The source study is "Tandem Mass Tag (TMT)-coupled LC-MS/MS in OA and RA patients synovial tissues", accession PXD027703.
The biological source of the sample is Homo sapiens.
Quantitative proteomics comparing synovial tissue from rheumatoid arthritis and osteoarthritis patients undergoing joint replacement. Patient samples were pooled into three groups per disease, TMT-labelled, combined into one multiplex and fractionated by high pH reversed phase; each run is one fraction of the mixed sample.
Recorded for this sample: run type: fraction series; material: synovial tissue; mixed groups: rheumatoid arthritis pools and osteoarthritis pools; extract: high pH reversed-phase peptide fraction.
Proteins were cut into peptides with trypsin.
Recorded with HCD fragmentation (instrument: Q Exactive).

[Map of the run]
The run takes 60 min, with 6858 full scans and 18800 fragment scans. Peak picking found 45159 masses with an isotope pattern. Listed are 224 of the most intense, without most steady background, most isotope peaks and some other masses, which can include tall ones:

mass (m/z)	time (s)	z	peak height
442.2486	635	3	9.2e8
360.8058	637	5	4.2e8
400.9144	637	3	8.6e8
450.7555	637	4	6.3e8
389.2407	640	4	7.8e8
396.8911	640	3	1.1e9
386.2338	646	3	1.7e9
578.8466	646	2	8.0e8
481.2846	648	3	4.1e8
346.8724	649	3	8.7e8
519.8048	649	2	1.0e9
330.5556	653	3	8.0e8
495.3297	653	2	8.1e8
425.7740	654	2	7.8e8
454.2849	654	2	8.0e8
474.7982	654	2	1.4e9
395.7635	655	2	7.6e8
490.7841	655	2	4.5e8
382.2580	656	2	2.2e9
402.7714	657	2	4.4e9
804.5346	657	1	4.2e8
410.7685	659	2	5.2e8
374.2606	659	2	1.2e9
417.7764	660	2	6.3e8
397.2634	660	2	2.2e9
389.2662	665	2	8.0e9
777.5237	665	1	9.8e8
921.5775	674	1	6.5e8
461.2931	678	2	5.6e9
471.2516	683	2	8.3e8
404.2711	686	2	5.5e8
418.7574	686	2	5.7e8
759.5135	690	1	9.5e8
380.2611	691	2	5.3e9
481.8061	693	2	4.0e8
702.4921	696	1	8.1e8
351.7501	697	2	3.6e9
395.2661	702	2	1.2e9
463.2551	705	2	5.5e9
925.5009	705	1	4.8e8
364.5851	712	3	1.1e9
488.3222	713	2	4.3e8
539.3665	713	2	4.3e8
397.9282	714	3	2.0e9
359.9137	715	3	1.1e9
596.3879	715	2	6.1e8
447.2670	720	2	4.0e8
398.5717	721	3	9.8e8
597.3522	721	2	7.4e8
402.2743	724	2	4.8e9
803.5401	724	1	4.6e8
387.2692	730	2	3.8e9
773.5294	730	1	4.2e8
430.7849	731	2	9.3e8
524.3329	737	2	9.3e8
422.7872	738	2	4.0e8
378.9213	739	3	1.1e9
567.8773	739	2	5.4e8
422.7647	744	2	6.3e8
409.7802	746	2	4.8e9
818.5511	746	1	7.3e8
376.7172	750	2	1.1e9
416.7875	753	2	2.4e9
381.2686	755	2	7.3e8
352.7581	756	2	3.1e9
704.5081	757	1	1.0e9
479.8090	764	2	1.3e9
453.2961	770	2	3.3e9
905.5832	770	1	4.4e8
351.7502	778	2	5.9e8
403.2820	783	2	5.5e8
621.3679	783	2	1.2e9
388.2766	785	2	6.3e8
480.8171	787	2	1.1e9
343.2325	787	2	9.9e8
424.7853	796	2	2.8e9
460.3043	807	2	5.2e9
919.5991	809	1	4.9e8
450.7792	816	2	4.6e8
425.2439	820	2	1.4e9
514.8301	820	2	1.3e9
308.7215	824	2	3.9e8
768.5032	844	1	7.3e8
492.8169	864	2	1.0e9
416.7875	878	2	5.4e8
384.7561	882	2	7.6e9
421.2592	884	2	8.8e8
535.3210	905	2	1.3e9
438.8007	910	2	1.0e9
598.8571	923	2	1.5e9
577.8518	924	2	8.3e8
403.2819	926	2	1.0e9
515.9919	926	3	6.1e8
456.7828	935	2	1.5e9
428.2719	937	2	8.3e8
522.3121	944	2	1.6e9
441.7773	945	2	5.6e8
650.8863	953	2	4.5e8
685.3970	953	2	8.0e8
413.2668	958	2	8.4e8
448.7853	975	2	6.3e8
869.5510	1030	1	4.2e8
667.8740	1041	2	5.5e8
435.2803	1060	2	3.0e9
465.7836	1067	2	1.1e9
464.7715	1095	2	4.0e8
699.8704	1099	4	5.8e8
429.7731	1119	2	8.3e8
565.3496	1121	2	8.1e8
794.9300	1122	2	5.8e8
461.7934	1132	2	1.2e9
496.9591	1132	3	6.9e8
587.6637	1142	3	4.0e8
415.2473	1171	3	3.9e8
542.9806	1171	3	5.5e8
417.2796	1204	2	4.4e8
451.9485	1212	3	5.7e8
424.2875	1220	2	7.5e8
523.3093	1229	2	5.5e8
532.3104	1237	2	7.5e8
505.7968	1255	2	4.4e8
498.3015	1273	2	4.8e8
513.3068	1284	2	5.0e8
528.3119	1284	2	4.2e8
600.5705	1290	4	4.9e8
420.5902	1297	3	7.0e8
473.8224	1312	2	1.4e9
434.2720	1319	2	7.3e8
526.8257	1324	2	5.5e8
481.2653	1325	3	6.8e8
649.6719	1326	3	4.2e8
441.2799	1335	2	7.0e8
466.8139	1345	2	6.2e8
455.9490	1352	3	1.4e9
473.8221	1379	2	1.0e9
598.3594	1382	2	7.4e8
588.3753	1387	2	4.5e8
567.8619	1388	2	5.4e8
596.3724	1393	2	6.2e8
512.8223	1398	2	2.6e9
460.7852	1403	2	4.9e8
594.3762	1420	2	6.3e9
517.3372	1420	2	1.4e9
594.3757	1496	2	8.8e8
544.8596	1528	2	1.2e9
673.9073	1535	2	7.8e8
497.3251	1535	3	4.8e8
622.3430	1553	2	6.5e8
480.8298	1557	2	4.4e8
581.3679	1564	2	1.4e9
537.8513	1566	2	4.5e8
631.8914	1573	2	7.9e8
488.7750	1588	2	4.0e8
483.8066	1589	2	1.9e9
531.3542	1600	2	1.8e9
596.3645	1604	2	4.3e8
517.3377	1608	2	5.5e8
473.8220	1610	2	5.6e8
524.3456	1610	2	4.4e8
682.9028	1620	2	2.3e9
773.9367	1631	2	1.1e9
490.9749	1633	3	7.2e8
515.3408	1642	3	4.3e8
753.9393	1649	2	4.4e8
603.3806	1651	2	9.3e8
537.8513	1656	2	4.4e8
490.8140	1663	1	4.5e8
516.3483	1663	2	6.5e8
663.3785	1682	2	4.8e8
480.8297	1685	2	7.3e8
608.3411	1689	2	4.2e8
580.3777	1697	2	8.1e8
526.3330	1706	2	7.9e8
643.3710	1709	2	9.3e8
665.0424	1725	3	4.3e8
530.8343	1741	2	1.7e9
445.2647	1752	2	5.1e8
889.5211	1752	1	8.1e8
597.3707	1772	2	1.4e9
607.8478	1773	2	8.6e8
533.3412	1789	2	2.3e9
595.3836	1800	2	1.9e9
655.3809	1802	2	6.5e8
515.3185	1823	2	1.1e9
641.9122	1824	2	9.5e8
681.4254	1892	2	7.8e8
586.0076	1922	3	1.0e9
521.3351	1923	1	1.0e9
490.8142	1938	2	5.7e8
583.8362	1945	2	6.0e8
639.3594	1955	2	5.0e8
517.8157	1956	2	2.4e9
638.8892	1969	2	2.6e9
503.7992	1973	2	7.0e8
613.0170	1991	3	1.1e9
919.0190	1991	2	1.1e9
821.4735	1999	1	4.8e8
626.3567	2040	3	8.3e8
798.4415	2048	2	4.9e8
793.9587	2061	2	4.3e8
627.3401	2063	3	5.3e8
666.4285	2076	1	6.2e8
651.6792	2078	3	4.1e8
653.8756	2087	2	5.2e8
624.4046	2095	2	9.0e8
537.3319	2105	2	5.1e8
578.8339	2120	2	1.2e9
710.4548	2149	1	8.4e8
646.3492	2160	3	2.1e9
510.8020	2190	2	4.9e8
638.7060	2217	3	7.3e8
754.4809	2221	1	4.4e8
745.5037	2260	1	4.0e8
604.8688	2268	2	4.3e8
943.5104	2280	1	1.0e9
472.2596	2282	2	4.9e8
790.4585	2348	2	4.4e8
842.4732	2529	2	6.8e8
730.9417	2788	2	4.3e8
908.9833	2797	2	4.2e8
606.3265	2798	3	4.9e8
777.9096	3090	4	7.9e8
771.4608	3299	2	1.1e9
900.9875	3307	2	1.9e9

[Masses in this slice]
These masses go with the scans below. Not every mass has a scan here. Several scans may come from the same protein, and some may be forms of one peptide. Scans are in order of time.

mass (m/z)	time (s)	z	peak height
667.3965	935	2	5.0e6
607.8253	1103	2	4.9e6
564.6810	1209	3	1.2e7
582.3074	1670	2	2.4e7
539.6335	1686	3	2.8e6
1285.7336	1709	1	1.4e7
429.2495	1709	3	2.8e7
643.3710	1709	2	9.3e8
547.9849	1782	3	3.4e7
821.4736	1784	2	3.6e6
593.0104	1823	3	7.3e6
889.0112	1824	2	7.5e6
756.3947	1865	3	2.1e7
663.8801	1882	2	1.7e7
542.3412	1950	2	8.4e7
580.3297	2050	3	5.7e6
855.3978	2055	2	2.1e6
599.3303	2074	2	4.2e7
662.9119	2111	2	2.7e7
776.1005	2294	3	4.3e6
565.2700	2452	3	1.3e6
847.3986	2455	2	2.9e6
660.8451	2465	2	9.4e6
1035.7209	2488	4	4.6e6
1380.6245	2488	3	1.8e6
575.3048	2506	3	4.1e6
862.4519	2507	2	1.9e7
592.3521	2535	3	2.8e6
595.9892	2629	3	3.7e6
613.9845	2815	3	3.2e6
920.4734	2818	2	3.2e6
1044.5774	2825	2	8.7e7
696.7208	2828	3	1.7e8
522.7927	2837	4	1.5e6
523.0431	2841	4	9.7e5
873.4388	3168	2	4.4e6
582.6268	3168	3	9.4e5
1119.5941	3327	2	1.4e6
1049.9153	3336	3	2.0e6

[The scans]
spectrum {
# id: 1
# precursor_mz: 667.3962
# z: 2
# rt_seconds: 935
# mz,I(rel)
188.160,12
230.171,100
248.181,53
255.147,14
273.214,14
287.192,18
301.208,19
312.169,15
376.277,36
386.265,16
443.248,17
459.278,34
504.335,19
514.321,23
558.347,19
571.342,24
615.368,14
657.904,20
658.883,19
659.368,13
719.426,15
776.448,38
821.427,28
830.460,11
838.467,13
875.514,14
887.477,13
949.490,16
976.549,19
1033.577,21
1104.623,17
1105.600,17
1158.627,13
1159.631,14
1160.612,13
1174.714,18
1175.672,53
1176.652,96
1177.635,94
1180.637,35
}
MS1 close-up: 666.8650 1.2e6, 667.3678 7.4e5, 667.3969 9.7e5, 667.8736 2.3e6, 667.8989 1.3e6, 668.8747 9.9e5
Ion assignments: intact tag 230.171, y6 776.448, y1 376.277, b3 459.278, y9 1033.577, y3 504.335, b4 558.347, parent-NH3^2+ 658.883, b1 301.208, y5 719.426, y7 875.514, b5 615.368, a1 273.214, b8 887.477, b7 830.460
Sequence: (tmt)-AGTVGSQGAK(tmt)
Estimated probability: 99%
From: Prolyl 3-hydroxylase 3 (P3H3, Q8IVL6)

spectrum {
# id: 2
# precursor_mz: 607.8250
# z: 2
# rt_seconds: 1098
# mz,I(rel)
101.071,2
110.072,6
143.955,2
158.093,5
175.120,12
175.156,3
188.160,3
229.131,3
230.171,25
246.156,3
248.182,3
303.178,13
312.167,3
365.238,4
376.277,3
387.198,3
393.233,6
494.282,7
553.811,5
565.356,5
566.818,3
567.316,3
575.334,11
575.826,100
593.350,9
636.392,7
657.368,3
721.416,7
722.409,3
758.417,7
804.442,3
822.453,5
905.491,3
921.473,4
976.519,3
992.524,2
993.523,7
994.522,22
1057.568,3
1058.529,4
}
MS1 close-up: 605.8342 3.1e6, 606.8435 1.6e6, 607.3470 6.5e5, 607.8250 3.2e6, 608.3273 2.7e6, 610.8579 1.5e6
Ion assignments: parent-CH4SO^2+ 575.826, intact tag 230.171, y1 175.120, b3-H2O 575.334, b3 593.350, b2 494.282, b4 721.416, y7-CH4SO 758.417, b1 393.233, y1-NH3 158.093, b5 822.453, a3 565.356, a1 365.238, b6-CH4SO 905.491, y2 246.156, y6-CH4SO 657.368, y2-NH3 229.131, b5-H2O 804.442, imm. Q 101.071
Sequence: (tmt)-YTVQTM(ox)AR
Estimated probability: 99%
From: Perilipin-1 (PLIN1, O60240)

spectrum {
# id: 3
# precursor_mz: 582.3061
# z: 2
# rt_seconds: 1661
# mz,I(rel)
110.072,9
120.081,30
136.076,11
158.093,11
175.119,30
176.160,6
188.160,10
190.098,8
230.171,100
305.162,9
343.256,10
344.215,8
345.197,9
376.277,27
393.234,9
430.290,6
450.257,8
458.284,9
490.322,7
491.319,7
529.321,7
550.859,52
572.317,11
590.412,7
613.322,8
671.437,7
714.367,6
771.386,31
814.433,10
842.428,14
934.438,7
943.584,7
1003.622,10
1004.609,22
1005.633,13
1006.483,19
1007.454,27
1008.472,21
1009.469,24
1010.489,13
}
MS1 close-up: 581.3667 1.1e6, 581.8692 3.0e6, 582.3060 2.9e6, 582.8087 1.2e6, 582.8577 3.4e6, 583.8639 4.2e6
Ion assignments: intact tag 230.171, b5 771.386, imm. F 120.081, y1 175.119, b6 842.428, imm. Y 136.076, y1-NH3 158.093, a6 814.433, y2-NH3 305.162, b1 393.234, b3 613.322, b2 450.257, b4 714.367
Sequence: (tmt)-YGYTGAFR
Estimated probability: 99%
From: Serotransferrin (TF, P02787) (or a close relative)

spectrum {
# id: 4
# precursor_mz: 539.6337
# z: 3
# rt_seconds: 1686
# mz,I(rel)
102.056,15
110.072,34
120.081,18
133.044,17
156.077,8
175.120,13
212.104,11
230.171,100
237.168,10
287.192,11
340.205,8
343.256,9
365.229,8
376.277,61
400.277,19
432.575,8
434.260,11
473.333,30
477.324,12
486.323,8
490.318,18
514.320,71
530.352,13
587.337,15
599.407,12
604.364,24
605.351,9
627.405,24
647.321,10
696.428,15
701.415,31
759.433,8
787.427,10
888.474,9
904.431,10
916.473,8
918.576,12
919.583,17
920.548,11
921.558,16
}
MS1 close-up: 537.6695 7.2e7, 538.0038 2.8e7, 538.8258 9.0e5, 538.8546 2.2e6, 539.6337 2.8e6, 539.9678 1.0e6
Ion assignments: intact tag 230.171, b3 514.320, y1 376.277, y4 701.415, b4 627.405, y3 604.364, b2 400.277, y2 490.318, imm. C(cam) 133.044, y3-NH3 587.337, imm. E 102.056, a4 599.407, b1 287.192, b5 787.427, a3 486.323, b6 916.473
Sequence: (tmt)-GLNLC(cam)EPNNK(tmt)
Estimated probability: 99%
From: Serotransferrin (TF, P02787)

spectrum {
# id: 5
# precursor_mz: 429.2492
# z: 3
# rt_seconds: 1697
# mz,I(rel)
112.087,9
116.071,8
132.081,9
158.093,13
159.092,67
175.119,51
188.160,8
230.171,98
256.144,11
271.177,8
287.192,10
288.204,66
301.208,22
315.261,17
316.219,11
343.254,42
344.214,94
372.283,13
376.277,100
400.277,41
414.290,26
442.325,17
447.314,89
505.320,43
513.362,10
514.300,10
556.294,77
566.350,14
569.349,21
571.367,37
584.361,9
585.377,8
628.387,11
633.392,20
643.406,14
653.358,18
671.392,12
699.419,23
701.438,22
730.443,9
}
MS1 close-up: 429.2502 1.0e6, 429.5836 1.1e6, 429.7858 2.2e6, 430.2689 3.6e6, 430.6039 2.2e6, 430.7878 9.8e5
Ion assignments: y1 376.277, intact tag 230.171, b1 344.214, y2 447.314, b3 556.294, imm. W 159.092, y3 633.392, a1 316.219, y4 730.443
Sequence: (tmt)-NPDPWAK(tmt)
Estimated probability: 98%
From: Serotransferrin (TF, P02787)

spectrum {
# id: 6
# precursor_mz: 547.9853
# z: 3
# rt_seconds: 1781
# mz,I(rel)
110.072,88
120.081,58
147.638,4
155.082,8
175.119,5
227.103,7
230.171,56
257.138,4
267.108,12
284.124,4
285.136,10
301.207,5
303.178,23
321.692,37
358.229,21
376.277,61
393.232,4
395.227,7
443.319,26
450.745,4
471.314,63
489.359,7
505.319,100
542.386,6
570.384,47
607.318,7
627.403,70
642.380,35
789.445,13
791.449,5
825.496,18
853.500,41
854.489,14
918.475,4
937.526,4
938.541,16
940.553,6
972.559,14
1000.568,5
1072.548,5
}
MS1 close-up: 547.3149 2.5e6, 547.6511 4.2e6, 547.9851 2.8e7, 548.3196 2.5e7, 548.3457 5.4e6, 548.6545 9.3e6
Ion assignments: y2 505.319, imm. H 110.072, b5 627.403, b3 471.314, y1 376.277, imm. F 120.081, intact tag 230.171, b4 570.384, b7 853.500, y3^2+ 321.692, y3 642.380, a3 443.319, b2 358.229, y4 789.445, int. HE 267.108, int. FH 285.136, int. GP 155.082, int. PE 227.103, y4^2+ 395.227, a4 542.386, b1 301.207, b8 1000.568, int. FH-CO 257.138, y5-H2O^2+ 450.745, int. GPE 284.124
Sequence: (tmt)-AGLVGPEFHEK(tmt)
Estimated probability: 99%
From: Plectin (PLEC, Q15149)

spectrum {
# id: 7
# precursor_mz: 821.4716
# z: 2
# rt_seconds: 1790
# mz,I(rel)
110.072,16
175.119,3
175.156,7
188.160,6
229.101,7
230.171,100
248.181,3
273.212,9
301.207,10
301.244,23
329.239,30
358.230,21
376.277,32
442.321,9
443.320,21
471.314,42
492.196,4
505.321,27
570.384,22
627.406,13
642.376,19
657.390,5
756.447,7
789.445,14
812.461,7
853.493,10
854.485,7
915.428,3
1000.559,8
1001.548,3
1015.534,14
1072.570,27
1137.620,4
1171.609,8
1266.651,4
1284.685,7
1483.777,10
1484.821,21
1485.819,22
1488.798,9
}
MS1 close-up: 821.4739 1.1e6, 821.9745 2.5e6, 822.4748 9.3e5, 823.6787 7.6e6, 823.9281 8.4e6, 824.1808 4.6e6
Same neutral mass as scan 6, in a different charge state and at about the same time. The peaks in common include scan 6's b4, b5, b7, b8, y1, y2, y3 and y4.
Ion assignments: intact tag 230.171, b3 471.314, y1 376.277, y7 1072.570, y2 505.321, b4 570.384, b2 358.230, a3 443.320, y3 642.376, imm. H 110.072, y6 1015.534, y4 789.445, b5 627.406, b1 301.207, b7 853.493, a1 273.212, y8 1171.609, b8 1000.559, parent-H2O^2+ 812.461, b9 1137.620, b10 1266.651
Sequence: (tmt)-AGLVGPEFHEK(tmt)
Estimated probability: 99%
From: Plectin (PLEC, Q15149)

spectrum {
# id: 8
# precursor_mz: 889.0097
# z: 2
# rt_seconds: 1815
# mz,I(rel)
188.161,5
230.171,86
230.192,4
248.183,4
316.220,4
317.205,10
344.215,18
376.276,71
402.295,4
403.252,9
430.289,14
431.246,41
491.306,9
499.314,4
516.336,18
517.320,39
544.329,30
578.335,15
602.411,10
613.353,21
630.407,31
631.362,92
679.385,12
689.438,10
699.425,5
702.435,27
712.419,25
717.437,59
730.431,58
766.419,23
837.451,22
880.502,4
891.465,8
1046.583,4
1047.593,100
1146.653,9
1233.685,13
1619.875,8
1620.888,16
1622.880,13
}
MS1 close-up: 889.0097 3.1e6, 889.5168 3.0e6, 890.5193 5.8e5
Ion assignments: y8 1047.593, b4 631.362, intact tag 230.171, y1 376.276, b5 730.431, b2 431.246, b3 544.329, a5 702.435, b5-H2O 712.419, y5 766.419, y6 837.451, b4-H2O 613.353, a3 516.336, b1 344.215, y3 578.335, y10 1233.685, y4 679.385, y9 1146.653, y2 491.306, a2 403.252, parent-NH3^2+ 880.502, a1 316.220
Sequence: (tmt)-NSISVPIASTSDK(tmt)
Estimated probability: 99%
From: Perilipin-1 (PLIN1, O60240)

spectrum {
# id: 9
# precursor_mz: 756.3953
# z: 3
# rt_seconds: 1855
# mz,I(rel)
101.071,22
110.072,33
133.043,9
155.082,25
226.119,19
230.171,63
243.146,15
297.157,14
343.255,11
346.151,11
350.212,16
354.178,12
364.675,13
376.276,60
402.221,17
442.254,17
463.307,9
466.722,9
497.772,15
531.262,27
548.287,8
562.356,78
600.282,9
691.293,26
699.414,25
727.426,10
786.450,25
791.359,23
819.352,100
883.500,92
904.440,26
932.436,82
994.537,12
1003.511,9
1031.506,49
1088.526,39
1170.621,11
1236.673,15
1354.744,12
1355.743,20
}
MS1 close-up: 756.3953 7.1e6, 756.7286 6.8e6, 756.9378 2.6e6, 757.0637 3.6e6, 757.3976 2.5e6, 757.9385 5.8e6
Ion assignments: b5 819.352, y5 883.500, b6 932.436, y2 562.356, intact tag 230.171, y1 376.276, b7 1031.506, b8 1088.526, imm. H 110.072, b3 531.262, a6 904.440, b4 691.293, int. GP 155.082, y4 786.450, y3 699.414, a5 791.359, imm. Q 101.071, int. QP 226.119, y5^2+ 442.254, b2 402.221, y3^2+ 350.212, y9 1236.673, y6-NH3^2+ 497.772, int. PAQ 297.157, int. GPAQ 354.178, y6-NH3 994.537, imm. C(cam) 133.043, a7 1003.511
Sequence: (tmt)-GDEC(cam)QLVGPAQPSHWK(tmt)
Estimated probability: 99%
From: Plectin (PLEC, Q15149)

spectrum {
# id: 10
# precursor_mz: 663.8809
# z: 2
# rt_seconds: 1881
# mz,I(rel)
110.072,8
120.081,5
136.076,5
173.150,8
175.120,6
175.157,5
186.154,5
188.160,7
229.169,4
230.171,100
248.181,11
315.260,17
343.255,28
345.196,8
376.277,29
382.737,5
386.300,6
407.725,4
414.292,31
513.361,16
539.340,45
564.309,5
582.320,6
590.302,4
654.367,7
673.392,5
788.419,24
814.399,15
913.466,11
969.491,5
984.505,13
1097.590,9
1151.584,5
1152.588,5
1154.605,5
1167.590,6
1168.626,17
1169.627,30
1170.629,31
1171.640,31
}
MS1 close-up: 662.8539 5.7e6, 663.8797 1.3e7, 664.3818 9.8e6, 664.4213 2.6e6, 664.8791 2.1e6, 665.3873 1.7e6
Ion assignments: intact tag 230.171, y2 539.340, b2 414.292, y1 376.277, b1 343.255, b5 788.419, a1 315.260, b3 513.361, y4 814.399, y6 984.505, y5 913.466, y3 654.367, a2 386.300, imm. Y 136.076, b4 673.392
Sequence: (tmt)-LAVC(cam)DYK(tmt)
Estimated probability: 99%
From: Plectin (PLEC, Q15149)

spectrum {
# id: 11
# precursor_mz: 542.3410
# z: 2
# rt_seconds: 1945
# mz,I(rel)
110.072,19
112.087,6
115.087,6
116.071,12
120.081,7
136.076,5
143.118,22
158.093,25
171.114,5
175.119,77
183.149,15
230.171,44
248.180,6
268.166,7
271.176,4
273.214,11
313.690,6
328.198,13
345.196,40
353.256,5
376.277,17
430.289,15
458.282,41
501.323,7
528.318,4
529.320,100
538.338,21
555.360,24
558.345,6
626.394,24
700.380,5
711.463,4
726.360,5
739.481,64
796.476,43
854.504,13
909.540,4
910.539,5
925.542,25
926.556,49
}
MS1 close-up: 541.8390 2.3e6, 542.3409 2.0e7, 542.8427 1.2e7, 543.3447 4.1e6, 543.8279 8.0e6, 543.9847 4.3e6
Ion assignments: b3 529.320, y1 175.119, y7 739.481, intact tag 230.171, b6 796.476, b2 458.282, b1 345.196, y1-NH3 158.093, y5 555.360, y6 626.394, int. IG-CO 143.118, y5-NH3 538.338, a2 430.289, y3-NH3 328.198, int. PIG 268.166, a3 501.323, imm. R-NH3 112.087, int. IG 171.114, y2-NH3 271.176
Sequence: (tmt)-DLAPIGIR
Estimated probability: 80%
From: 3-hydroxyacyl-CoA dehydrogenase type-2 (HSD17B10, Q99714), if the peptide is right

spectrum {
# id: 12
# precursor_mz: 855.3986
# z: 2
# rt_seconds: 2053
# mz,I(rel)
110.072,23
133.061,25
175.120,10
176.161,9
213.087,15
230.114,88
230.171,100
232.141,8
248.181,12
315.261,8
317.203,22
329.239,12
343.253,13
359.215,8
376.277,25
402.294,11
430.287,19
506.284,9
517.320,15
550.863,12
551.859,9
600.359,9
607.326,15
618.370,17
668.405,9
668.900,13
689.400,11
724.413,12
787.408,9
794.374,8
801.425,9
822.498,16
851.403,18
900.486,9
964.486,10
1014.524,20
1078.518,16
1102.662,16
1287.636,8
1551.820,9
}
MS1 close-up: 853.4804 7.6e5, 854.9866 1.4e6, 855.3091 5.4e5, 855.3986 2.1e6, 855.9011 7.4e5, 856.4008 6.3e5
Ion assignments: intact tag 230.171, y2 230.114, y1 133.061, b8-CH4SO 1014.524, b6 851.403, b8 1078.518, y2-NH3 213.087, b1 343.253, b7 964.486, b7-CH4SO 900.486, b5 794.374, b10-CH4SO 1287.636, a1 315.261
Sequence: (tmt)-LC(cam)M(ox)GSGLNLC(cam)EPN
Estimated probability: 99%
From: Serotransferrin (TF, P02787)

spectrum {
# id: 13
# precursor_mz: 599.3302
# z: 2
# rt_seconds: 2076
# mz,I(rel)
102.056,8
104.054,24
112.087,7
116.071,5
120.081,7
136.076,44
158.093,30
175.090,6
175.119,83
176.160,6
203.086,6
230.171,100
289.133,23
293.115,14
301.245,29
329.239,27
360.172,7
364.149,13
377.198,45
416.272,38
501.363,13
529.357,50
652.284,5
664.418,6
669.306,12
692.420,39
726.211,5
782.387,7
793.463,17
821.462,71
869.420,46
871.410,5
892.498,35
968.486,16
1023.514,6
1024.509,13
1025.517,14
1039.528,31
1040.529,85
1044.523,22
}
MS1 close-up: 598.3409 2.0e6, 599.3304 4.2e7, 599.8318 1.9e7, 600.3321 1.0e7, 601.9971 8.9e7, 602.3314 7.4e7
Ion assignments: intact tag 230.171, y1 175.119, b5 821.462, b3 529.357, y7 869.420, y3 377.198, imm. Y 136.076, b4 692.420, b2 416.272, b6 892.498, y1-NH3 158.093, a1 301.245, b1 329.239, imm. M 104.054, y2-NH3 289.133, a5 793.463, int. YE 293.115, int. YEA 364.149, a3 501.363, y5 669.306, imm. E 102.056, imm. R-NH3 112.087, y6 782.387, y3-NH3 360.172, int. AM-CO 175.090, int. AM 203.086, y5-NH3 652.284
Sequence: (tmt)-VSIYEAMR
Estimated probability: 99%
From: Plectin (PLEC, Q15149)

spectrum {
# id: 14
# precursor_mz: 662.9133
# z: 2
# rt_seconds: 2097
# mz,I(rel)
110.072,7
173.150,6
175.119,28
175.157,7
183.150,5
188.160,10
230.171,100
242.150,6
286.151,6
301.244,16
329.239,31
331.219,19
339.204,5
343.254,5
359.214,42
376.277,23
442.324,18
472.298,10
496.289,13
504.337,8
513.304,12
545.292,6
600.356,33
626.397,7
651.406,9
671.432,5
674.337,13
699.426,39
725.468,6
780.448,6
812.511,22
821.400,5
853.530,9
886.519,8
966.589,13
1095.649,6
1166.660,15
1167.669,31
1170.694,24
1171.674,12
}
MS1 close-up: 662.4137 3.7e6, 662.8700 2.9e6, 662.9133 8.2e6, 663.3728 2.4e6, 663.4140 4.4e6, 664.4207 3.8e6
Ion assignments: intact tag 230.171, b1 359.214, b4 699.426, b3 600.356, y1 175.119, b5 812.511, a1 331.219, y4-NH3 496.289, b2 472.298, y7 853.530, y5 626.397, y2-NH3 286.151, y6 725.468, int. PLQ 339.204, a4 671.432
Sequence: (tmt)-EIQVIPLQR
Estimated probability: 99%
From: Inositol monophosphatase 1 (IMPA1, P29218)

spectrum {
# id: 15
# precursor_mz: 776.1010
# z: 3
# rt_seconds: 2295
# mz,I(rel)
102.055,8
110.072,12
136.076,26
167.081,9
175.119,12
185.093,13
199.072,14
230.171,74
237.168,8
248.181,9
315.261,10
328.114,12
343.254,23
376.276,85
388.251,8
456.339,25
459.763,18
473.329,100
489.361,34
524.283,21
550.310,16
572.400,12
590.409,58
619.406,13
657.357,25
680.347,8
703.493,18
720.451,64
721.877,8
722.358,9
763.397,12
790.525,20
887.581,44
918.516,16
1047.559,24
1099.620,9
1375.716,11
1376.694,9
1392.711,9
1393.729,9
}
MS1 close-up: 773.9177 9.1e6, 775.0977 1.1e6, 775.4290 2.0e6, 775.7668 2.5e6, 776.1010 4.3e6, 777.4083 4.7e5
Ion assignments: y1 376.276, intact tag 230.171, y3 590.409, y6 887.581, y2 489.361, imm. Y 136.076, b2 456.339, b7-CH4SO 1047.559, b1 343.254, y5 790.525, y4 703.493, b6-CH4SO 918.516, y8-NH3^2+ 550.310, b3 619.406, int. PS 185.093, y3-H2O 572.400, a1 315.261, y8-NH3 1099.620, int. PS-H2O 167.081, imm. E 102.055, y11-NH3^2+ 721.877
Sequence: (tmt)-ILYM(ox)TDEVNDPSLTIK(tmt)
Estimated probability: 90%
From: Cytochrome c oxidase subunit 2 (MT-CO2, P00403)

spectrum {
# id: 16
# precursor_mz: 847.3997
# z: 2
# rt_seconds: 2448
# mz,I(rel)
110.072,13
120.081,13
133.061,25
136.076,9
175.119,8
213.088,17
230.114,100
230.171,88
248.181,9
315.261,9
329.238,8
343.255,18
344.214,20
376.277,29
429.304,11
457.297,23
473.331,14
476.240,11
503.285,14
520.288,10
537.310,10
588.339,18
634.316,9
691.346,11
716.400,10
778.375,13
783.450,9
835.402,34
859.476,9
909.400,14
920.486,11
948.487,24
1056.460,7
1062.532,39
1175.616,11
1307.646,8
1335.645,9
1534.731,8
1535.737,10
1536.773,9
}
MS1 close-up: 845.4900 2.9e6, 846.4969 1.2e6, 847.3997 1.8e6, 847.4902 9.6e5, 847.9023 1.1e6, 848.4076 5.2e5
Against scan 12, the neutral mass is about 16.00 Da lighter. Recurring here: scan 12's b1, y1 and y2. Moved by the same mass: scan 12's b5 to 778.375, b6 to 835.402, b7 to 948.487, b8 to 1062.532.
Ion assignments: y2 230.114, intact tag 230.171, b8 1062.532, b6 835.402, y1 133.061, b7 948.487, b1 343.255, y2-NH3 213.088, b2 503.285, b5 778.375, b4 691.346, a7 920.486, b9 1175.616, a1 315.261, b10 1335.645, a10 1307.646
Sequence: (tmt)-LC(cam)MGSGLNLC(cam)EPN
Estimated probability: 99%
From: Serotransferrin (TF, P02787)

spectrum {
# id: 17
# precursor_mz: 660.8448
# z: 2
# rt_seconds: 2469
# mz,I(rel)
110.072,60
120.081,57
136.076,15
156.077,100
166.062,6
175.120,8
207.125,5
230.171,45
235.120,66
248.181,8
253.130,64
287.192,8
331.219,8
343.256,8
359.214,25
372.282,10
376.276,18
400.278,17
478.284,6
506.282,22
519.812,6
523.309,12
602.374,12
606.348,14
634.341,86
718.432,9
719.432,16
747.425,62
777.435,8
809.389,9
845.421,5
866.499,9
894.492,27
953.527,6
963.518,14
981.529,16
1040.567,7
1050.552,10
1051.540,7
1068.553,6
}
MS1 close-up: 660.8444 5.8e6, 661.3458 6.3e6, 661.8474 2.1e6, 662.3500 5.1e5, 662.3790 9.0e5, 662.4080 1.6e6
Ion assignments: y1 156.077, b3 634.341, y2-H2O 235.120, y2 253.130, b4 747.425, imm. H 110.072, imm. F 120.081, intact tag 230.171, b5 894.492, b1 359.214, b2 506.282, b6 981.529, a4 719.432, a3 606.348, b6-H2O 963.518, b7-H2O 1050.552, a5 866.499, a1 331.219, a7 1040.567, b7-NH3 1051.540, b7 1068.553, a2 478.284, a6 953.527
Sequence: (tmt)-EFQLFSSPH
Estimated probability: 99%
From: Serotransferrin (TF, P02787)

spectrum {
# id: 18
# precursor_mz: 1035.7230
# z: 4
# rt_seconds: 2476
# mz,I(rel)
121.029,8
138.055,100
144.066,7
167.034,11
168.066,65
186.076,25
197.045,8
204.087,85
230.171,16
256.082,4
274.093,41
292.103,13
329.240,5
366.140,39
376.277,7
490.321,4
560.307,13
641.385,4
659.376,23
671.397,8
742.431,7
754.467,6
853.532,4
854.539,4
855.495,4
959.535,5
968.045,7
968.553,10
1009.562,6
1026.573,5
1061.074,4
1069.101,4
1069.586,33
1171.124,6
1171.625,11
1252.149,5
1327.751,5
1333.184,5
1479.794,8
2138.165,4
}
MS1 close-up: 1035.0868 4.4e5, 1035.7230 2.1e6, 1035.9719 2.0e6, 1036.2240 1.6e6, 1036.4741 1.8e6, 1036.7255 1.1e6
Ion assignments: HexNAc fragment oxonium 138.055, HexNAc oxonium 204.087, HexNAc-2H2O oxonium 168.066, NeuAc-H2O oxonium 274.093, HexHexNAc oxonium 366.140, Y1^2+ 1069.586, HexNAc-H2O oxonium 186.076, b4 659.376, intact tag 230.171, b3 560.307, NeuAc oxonium 292.103, Y2^2+ iso1 1171.625, Y0^2+ iso1 968.553, Y0^2+ 968.045, y1 376.277, HexNAc fragment oxonium 144.066, Y2^2+ 1171.124, Y3^2+ 1252.149, Y4^2+ 1333.184, y2 490.321, Y1 2138.165, b6 855.495
Sequence: (tmt)-C(cam)GLVPVLAENYN(HexNAc4Hex5NeuAc2)K(tmt)
Estimated probability: 90%
From: Serotransferrin (TF, P02787)

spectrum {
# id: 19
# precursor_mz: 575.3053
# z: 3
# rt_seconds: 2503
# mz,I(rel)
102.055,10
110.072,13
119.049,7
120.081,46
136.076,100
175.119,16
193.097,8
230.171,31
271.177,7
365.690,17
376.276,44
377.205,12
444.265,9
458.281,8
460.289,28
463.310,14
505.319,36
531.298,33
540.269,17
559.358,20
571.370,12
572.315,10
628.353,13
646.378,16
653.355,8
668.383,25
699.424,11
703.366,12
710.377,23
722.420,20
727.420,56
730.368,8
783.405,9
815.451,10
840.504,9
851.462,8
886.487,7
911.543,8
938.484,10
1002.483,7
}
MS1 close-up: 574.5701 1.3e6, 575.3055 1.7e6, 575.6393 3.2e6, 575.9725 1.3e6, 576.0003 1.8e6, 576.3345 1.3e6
Ion assignments: imm. Y 136.076, intact tag 230.171, y4 460.289, b4 710.377, y5 559.358, y6 722.420, b2 540.269, y1 175.119, b4-CH4SO 646.378, b1 377.205, b6-CH4SO 938.484, imm. E 102.055, y7 851.462, b3 653.355, y2-NH3 271.177, b6 1002.483
Sequence: (tmt)-M(ox)YLGYEYVTAIR
Estimated probability: 99%
From: Serotransferrin (TF, P02787)
Looks chimeric with: (tmt)-ATEPVIAFYEK(tmt), 3+, precursor 576.00. Ions: y1 376.276, y2 505.319, b3 531.298, b4 628.353, y3 668.383, b5 727.420, y4 815.451, b6 840.504, y5 886.487, b7 911.543

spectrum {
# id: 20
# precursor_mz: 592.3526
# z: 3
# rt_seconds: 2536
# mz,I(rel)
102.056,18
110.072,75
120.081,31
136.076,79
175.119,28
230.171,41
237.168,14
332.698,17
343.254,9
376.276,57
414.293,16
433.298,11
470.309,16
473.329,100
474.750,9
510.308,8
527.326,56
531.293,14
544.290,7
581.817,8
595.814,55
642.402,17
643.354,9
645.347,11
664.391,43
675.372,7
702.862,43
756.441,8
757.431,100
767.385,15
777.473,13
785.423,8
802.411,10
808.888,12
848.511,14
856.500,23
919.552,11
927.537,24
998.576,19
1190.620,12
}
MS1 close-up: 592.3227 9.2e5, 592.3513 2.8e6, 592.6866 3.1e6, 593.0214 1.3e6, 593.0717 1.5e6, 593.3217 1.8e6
Ion assignments: b5 757.431, imm. H 110.072, y5 527.326, y6 664.391, intact tag 230.171, y1 175.119, b7 927.537, b6 856.500, b8 998.576, y6^2+ 332.698, b4 642.402, b2 414.293, y4 470.309, y8 848.511, y7 777.473, y9 919.552, b1 343.254, y5-NH3 510.308
Sequence: (tmt)-LALDDVAALHGPVVR
Estimated probability: 99%
From: L-amino-acid oxidase (IL4I1, Q96RQ9)

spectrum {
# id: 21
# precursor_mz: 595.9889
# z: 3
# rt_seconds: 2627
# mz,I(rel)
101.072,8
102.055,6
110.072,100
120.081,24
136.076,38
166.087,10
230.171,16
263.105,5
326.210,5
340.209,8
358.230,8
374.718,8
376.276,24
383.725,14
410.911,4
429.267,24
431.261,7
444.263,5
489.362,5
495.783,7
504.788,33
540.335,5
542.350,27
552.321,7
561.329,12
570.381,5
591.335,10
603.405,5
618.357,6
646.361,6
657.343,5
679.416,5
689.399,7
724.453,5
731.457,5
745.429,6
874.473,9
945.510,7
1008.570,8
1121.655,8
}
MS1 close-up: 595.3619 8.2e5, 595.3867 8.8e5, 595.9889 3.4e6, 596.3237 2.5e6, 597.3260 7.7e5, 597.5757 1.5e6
Ion assignments: imm. H 110.072, imm. Y 136.076, b7^2+ 504.788, b3 542.350, imm. F 120.081, b2 429.267, intact tag 230.171, b5^2+ 383.725, b8^2+ 561.329, y1 166.087, imm. Q 101.072, b4^2+ 340.209, b8 1121.655, b5-H2O^2+ 374.718, b7 1008.570, b1 358.230, b7-H2O^2+ 495.783, b6-H2O^2+ 431.261, b8-H2O^2+ 552.321, imm. E 102.055, b4 679.416
Sequence: (tmt)-QALHSLELHYQAF
Estimated probability: 99%
From: Plectin (PLEC, Q15149)

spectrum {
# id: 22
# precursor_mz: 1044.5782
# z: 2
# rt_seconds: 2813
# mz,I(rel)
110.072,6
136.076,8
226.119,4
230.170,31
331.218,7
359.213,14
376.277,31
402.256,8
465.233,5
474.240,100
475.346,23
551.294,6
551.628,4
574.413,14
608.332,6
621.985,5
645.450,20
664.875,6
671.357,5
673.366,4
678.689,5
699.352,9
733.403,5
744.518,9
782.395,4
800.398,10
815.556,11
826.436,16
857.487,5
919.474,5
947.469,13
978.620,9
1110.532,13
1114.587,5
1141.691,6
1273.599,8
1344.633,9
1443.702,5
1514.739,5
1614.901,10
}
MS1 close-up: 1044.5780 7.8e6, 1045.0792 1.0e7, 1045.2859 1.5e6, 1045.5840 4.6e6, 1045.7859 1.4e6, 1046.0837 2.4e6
Ion assignments: b2 474.240, intact tag 230.170, y1 376.277, y2 475.346, y4 645.450, y3 574.413, b1 359.213, b7 1110.532, b6 947.469, y6 815.556, b5 800.398, y12 1614.901, b4 699.352, y5 744.518, y7 978.620, b9 1344.633, imm. Y 136.076, b8 1273.599, a1 331.218, y8 1141.691, b10 1443.702, a6 919.474, b11 1514.739, a4 671.357, b5-H2O 782.395, int. PQ 226.119
Sequence: (tmt)-EDPQTFYYAVAVVK(tmt)
Estimated probability: 99%
From: Serotransferrin (TF, P02787)

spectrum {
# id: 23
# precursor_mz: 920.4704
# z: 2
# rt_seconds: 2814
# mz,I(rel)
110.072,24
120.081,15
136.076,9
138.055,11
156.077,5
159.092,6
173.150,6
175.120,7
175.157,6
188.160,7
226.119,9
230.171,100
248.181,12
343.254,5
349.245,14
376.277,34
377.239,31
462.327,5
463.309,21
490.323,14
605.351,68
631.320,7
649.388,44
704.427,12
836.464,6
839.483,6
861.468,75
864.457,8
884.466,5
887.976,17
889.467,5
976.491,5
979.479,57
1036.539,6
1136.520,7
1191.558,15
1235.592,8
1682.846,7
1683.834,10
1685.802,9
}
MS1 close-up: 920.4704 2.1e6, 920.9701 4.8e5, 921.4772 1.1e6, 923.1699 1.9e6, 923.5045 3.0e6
Ion assignments: intact tag 230.171, y5 861.468, b3 605.351, b6 979.479, y3 649.388, y1 376.277, b1 377.239, y2 463.309, imm. F 120.081, b8 1191.558, b2 490.323, a1 349.245, b4 704.427, y8 1235.592, b5 864.457, y7 1136.520, imm. W 159.092, y6 976.491, a2 462.327
Sequence: (tmt)-FLDVC(cam)DPDWSK(tmt)
Estimated probability: 99%
From: Phospholipid phosphatase 1 (PLPP1, O14494)

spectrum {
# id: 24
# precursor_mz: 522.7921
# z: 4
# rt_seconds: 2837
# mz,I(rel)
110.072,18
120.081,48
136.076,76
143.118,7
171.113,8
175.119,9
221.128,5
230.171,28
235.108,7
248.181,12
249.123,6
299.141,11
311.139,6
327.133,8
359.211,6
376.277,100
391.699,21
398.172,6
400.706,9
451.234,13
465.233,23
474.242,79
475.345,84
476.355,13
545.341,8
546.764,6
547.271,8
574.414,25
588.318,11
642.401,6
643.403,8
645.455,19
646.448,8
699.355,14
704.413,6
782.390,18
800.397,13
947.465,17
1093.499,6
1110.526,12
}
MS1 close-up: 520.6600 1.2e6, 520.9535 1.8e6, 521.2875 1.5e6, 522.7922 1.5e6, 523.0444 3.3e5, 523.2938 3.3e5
Same neutral mass as scan 22, in a different charge state and at about the same time. Recurring here: that scan's b4, b5, b6, b7, y1, y2, y3 and y4.
Ion assignments: y1 376.277, y2 475.345, b2 474.242, imm. Y 136.076, imm. F 120.081, intact tag 230.171, y3 574.414, y4 645.455, b5-H2O 782.390, b6 947.465, b4 699.355, b5 800.397, b7 1110.526, int. YY-CO 299.141, int. AV 171.113, int. YY 327.133, int. AV-CO 143.118, int. YA 235.108, b7-NH3 1093.499, int. FY 311.139, int. YYA 398.172, b1 359.211, int. TF 249.123, int. TF-CO 221.128
Sequence: (tmt)-EDPQTFYYAVAVVK(tmt)
Estimated probability: 99%
From: Serotransferrin (TF, P02787)

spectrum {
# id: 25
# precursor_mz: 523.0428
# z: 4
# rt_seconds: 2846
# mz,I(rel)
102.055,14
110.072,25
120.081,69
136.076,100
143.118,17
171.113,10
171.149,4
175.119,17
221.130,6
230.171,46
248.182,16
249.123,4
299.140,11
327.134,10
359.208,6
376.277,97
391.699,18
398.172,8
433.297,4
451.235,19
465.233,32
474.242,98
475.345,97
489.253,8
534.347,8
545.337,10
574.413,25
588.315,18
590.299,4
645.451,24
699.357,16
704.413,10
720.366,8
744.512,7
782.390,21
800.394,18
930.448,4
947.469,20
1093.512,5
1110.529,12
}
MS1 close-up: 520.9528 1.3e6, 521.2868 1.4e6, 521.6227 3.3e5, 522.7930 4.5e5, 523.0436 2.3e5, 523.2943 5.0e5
Ion assignments: imm. Y 136.076, b2 474.242, y1 376.277, y2 475.345, imm. F 120.081, intact tag 230.171, y3 574.413, y4 645.451, b5-H2O 782.390, b6 947.469, b5 800.394, int. AV-CO 143.118, b4 699.357, imm. E 102.055, b7 1110.529, int. YY-CO 299.140, int. YY 327.134, int. AV 171.113, int. YYA 398.172, y5 744.512, int. TF-CO 221.130, b1 359.208, b7-NH3 1093.512, int. TF 249.123, b6-NH3 930.448
Sequence: (tmt)-EDPQTFYYAVAVVK(tmt) with an M+1 precursor
Estimated probability: 99%
From: Serotransferrin (TF, P02787)

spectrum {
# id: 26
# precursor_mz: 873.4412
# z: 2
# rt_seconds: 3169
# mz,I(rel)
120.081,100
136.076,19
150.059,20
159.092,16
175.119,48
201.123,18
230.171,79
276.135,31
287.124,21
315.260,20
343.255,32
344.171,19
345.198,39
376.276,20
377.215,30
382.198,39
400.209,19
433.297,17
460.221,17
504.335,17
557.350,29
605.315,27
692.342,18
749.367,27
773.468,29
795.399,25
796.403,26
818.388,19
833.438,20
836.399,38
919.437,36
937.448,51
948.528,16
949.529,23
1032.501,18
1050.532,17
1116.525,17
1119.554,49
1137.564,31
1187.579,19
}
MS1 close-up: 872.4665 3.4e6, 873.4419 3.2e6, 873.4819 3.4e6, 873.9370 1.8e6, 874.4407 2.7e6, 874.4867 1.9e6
Ion assignments: imm. F 120.081, intact tag 230.171, b7 937.448, b9-H2O 1119.554, b1 345.198, b6 836.399, b7-H2O 919.437, b9 1137.564, int. FQ 276.135, b5 749.367, b3 605.315, y1 150.059, b6-H2O 818.388, imm. Y 136.076, int. IS 201.123, b4 692.342, b8 1050.532
Sequence: (tmt)-DPYSGSTISLFQAM
Estimated probability: 99%
From: Plectin (PLEC, Q15149)

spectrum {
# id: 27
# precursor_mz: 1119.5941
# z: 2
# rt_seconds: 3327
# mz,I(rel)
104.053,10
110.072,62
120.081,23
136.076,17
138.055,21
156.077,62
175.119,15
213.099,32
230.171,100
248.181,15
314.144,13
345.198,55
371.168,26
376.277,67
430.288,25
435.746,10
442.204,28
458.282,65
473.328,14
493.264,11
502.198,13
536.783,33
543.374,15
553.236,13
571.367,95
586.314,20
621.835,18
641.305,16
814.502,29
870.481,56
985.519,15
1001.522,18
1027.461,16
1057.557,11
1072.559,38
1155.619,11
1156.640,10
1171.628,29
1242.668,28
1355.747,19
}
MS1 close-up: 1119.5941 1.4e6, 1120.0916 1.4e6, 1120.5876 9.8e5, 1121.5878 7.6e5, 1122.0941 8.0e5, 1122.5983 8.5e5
Ion assignments: intact tag 230.171, b3 571.367, b2 458.282, imm. H 110.072, y1 156.077, b6 870.481, b1 345.198, b8 1072.559, y2 213.099, b9 1171.628, b10 1242.668, y5 442.204, y4 371.168, a2 430.288, b11 1355.747, b7 1001.522, y7 641.305, a3 543.374, y3 314.144, y6-NH3 553.236, int. PSDMA 502.198, imm. M 104.053
Sequence: (tmt)-DLLPSDMAVALLEAQAGTGH
Estimated probability: 99%
From: Plectin (PLEC, Q15149)

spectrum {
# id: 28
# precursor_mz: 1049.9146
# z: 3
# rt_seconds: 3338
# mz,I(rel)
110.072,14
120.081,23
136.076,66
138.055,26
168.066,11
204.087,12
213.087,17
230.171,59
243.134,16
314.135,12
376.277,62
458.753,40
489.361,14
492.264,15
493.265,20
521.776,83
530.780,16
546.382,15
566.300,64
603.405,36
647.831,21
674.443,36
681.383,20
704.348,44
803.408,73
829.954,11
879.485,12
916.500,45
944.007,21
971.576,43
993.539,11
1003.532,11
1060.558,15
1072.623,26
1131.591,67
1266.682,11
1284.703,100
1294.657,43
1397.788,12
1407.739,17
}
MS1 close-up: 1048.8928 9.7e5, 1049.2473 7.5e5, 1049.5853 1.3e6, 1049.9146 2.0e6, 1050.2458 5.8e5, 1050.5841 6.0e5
Ion assignments: y11 1284.703, b9 1131.591, imm. Y 136.076, y1 376.277, intact tag 230.171, b6 916.500, b4 704.348, y8 971.576, b10 1294.657, y5 674.443, y4 603.405, y9 1072.623, imm. F 120.081, b11 1407.739, int. PD 213.087, int. IE 243.134, b2 492.264, b8 1060.558, y3 546.382, y2 489.361, int. PDT 314.135, y12 1397.788, b7 1003.532, y11-H2O 1266.682
Sequence: (tmt)-DFPDVISGAYIIEVIPDTPAEAGGLK(tmt) with an M+2 precursor
Estimated probability: 99%
From: Serine protease HTRA1 (HTRA1, Q92743)

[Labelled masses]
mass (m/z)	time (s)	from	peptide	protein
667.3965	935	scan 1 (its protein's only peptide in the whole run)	(tmt)-AGTVGSQGAK(tmt)	P3H3 (rests on one peptide)
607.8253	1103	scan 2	(tmt)-YTVQTM(ox)AR	PLIN1
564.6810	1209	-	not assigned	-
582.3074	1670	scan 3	(tmt)-YGYTGAFR	TF (or a close relative)
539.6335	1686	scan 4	(tmt)-GLNLC(cam)EPNNK(tmt)	TF
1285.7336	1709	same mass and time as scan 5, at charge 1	(tmt)-NPDPWAK(tmt)	TF
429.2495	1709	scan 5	(tmt)-NPDPWAK(tmt)	TF
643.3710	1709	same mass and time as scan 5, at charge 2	(tmt)-NPDPWAK(tmt)	TF
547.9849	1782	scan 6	(tmt)-AGLVGPEFHEK(tmt)	PLEC
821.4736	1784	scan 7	(tmt)-AGLVGPEFHEK(tmt)	PLEC
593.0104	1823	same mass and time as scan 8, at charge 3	(tmt)-NSISVPIASTSDK(tmt)	PLIN1
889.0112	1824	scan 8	(tmt)-NSISVPIASTSDK(tmt)	PLIN1
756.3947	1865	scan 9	(tmt)-GDEC(cam)QLVGPAQPSHWK(tmt)	PLEC
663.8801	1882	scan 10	(tmt)-LAVC(cam)DYK(tmt)	PLEC
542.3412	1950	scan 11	(tmt)-DLAPIGIR (uncertain)	HSD17B10, if the peptide is right
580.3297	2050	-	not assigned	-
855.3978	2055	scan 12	(tmt)-LC(cam)M(ox)GSGLNLC(cam)EPN	TF
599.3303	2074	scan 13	(tmt)-VSIYEAMR	PLEC
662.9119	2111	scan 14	(tmt)-EIQVIPLQR	IMPA1
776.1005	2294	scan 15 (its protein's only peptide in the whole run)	(tmt)-ILYM(ox)TDEVNDPSLTIK(tmt)	MT-CO2 (rests on one peptide)
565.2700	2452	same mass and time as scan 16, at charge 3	(tmt)-LC(cam)MGSGLNLC(cam)EPN	TF
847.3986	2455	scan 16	(tmt)-LC(cam)MGSGLNLC(cam)EPN	TF
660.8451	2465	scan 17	(tmt)-EFQLFSSPH	TF
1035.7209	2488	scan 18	(tmt)-C(cam)GLVPVLAENYN(HexNAc4Hex5NeuAc2)K(tmt)	TF
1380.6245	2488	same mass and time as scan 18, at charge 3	(tmt)-C(cam)GLVPVLAENYN(HexNAc4Hex5NeuAc2)K(tmt)	TF
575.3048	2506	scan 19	(tmt)-M(ox)YLGYEYVTAIR	TF
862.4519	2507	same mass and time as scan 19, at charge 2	(tmt)-M(ox)YLGYEYVTAIR	TF
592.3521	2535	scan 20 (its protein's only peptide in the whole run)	(tmt)-LALDDVAALHGPVVR	IL4I1 (rests on one peptide)
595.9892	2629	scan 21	(tmt)-QALHSLELHYQAF	PLEC
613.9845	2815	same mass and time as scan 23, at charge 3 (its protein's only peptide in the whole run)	(tmt)-FLDVC(cam)DPDWSK(tmt)	PLPP1 (rests on one peptide)
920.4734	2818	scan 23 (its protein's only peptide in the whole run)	(tmt)-FLDVC(cam)DPDWSK(tmt)	PLPP1 (rests on one peptide)
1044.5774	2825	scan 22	(tmt)-EDPQTFYYAVAVVK(tmt)	TF
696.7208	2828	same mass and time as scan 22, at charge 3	(tmt)-EDPQTFYYAVAVVK(tmt)	TF
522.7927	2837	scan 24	(tmt)-EDPQTFYYAVAVVK(tmt)	TF
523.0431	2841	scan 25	(tmt)-EDPQTFYYAVAVVK(tmt) with an M+1 precursor	TF
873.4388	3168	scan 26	(tmt)-DPYSGSTISLFQAM	PLEC
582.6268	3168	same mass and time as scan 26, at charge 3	(tmt)-DPYSGSTISLFQAM	PLEC
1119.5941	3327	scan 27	(tmt)-DLLPSDMAVALLEAQAGTGH	PLEC
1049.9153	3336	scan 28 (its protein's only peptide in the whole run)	(tmt)-DFPDVISGAYIIEVIPDTPAEAGGLK(tmt) with an M+2 precursor	HTRA1 (rests on one peptide)

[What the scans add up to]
- Scans 2 and 8: 2 peptides of Perilipin-1 (PLIN1, O60240). These scans cover residues 129-141 and 232-239 of its 522 residues.
- Scans 3, 4, 5, 12, 16, 17, 18, 19, 22, 24 and 25: 8 peptides of Serotransferrin (TF, P02787). These scans cover residues 108-121, 300-308, 332-343, 421-433, 516-530, 534-541 and 565-571 of its 698 residues. 1 of the peptides could also come from a close relative.
- Scans 6, 7, 9, 10, 13, 21, 26 and 27: 7 peptides of Plectin (PLEC, Q15149). These scans cover residues 947-953, 962-977, 1061-1073, 3184-3203, 3221-3231, 3506-3513 and 3575-3588 of its 4684 residues.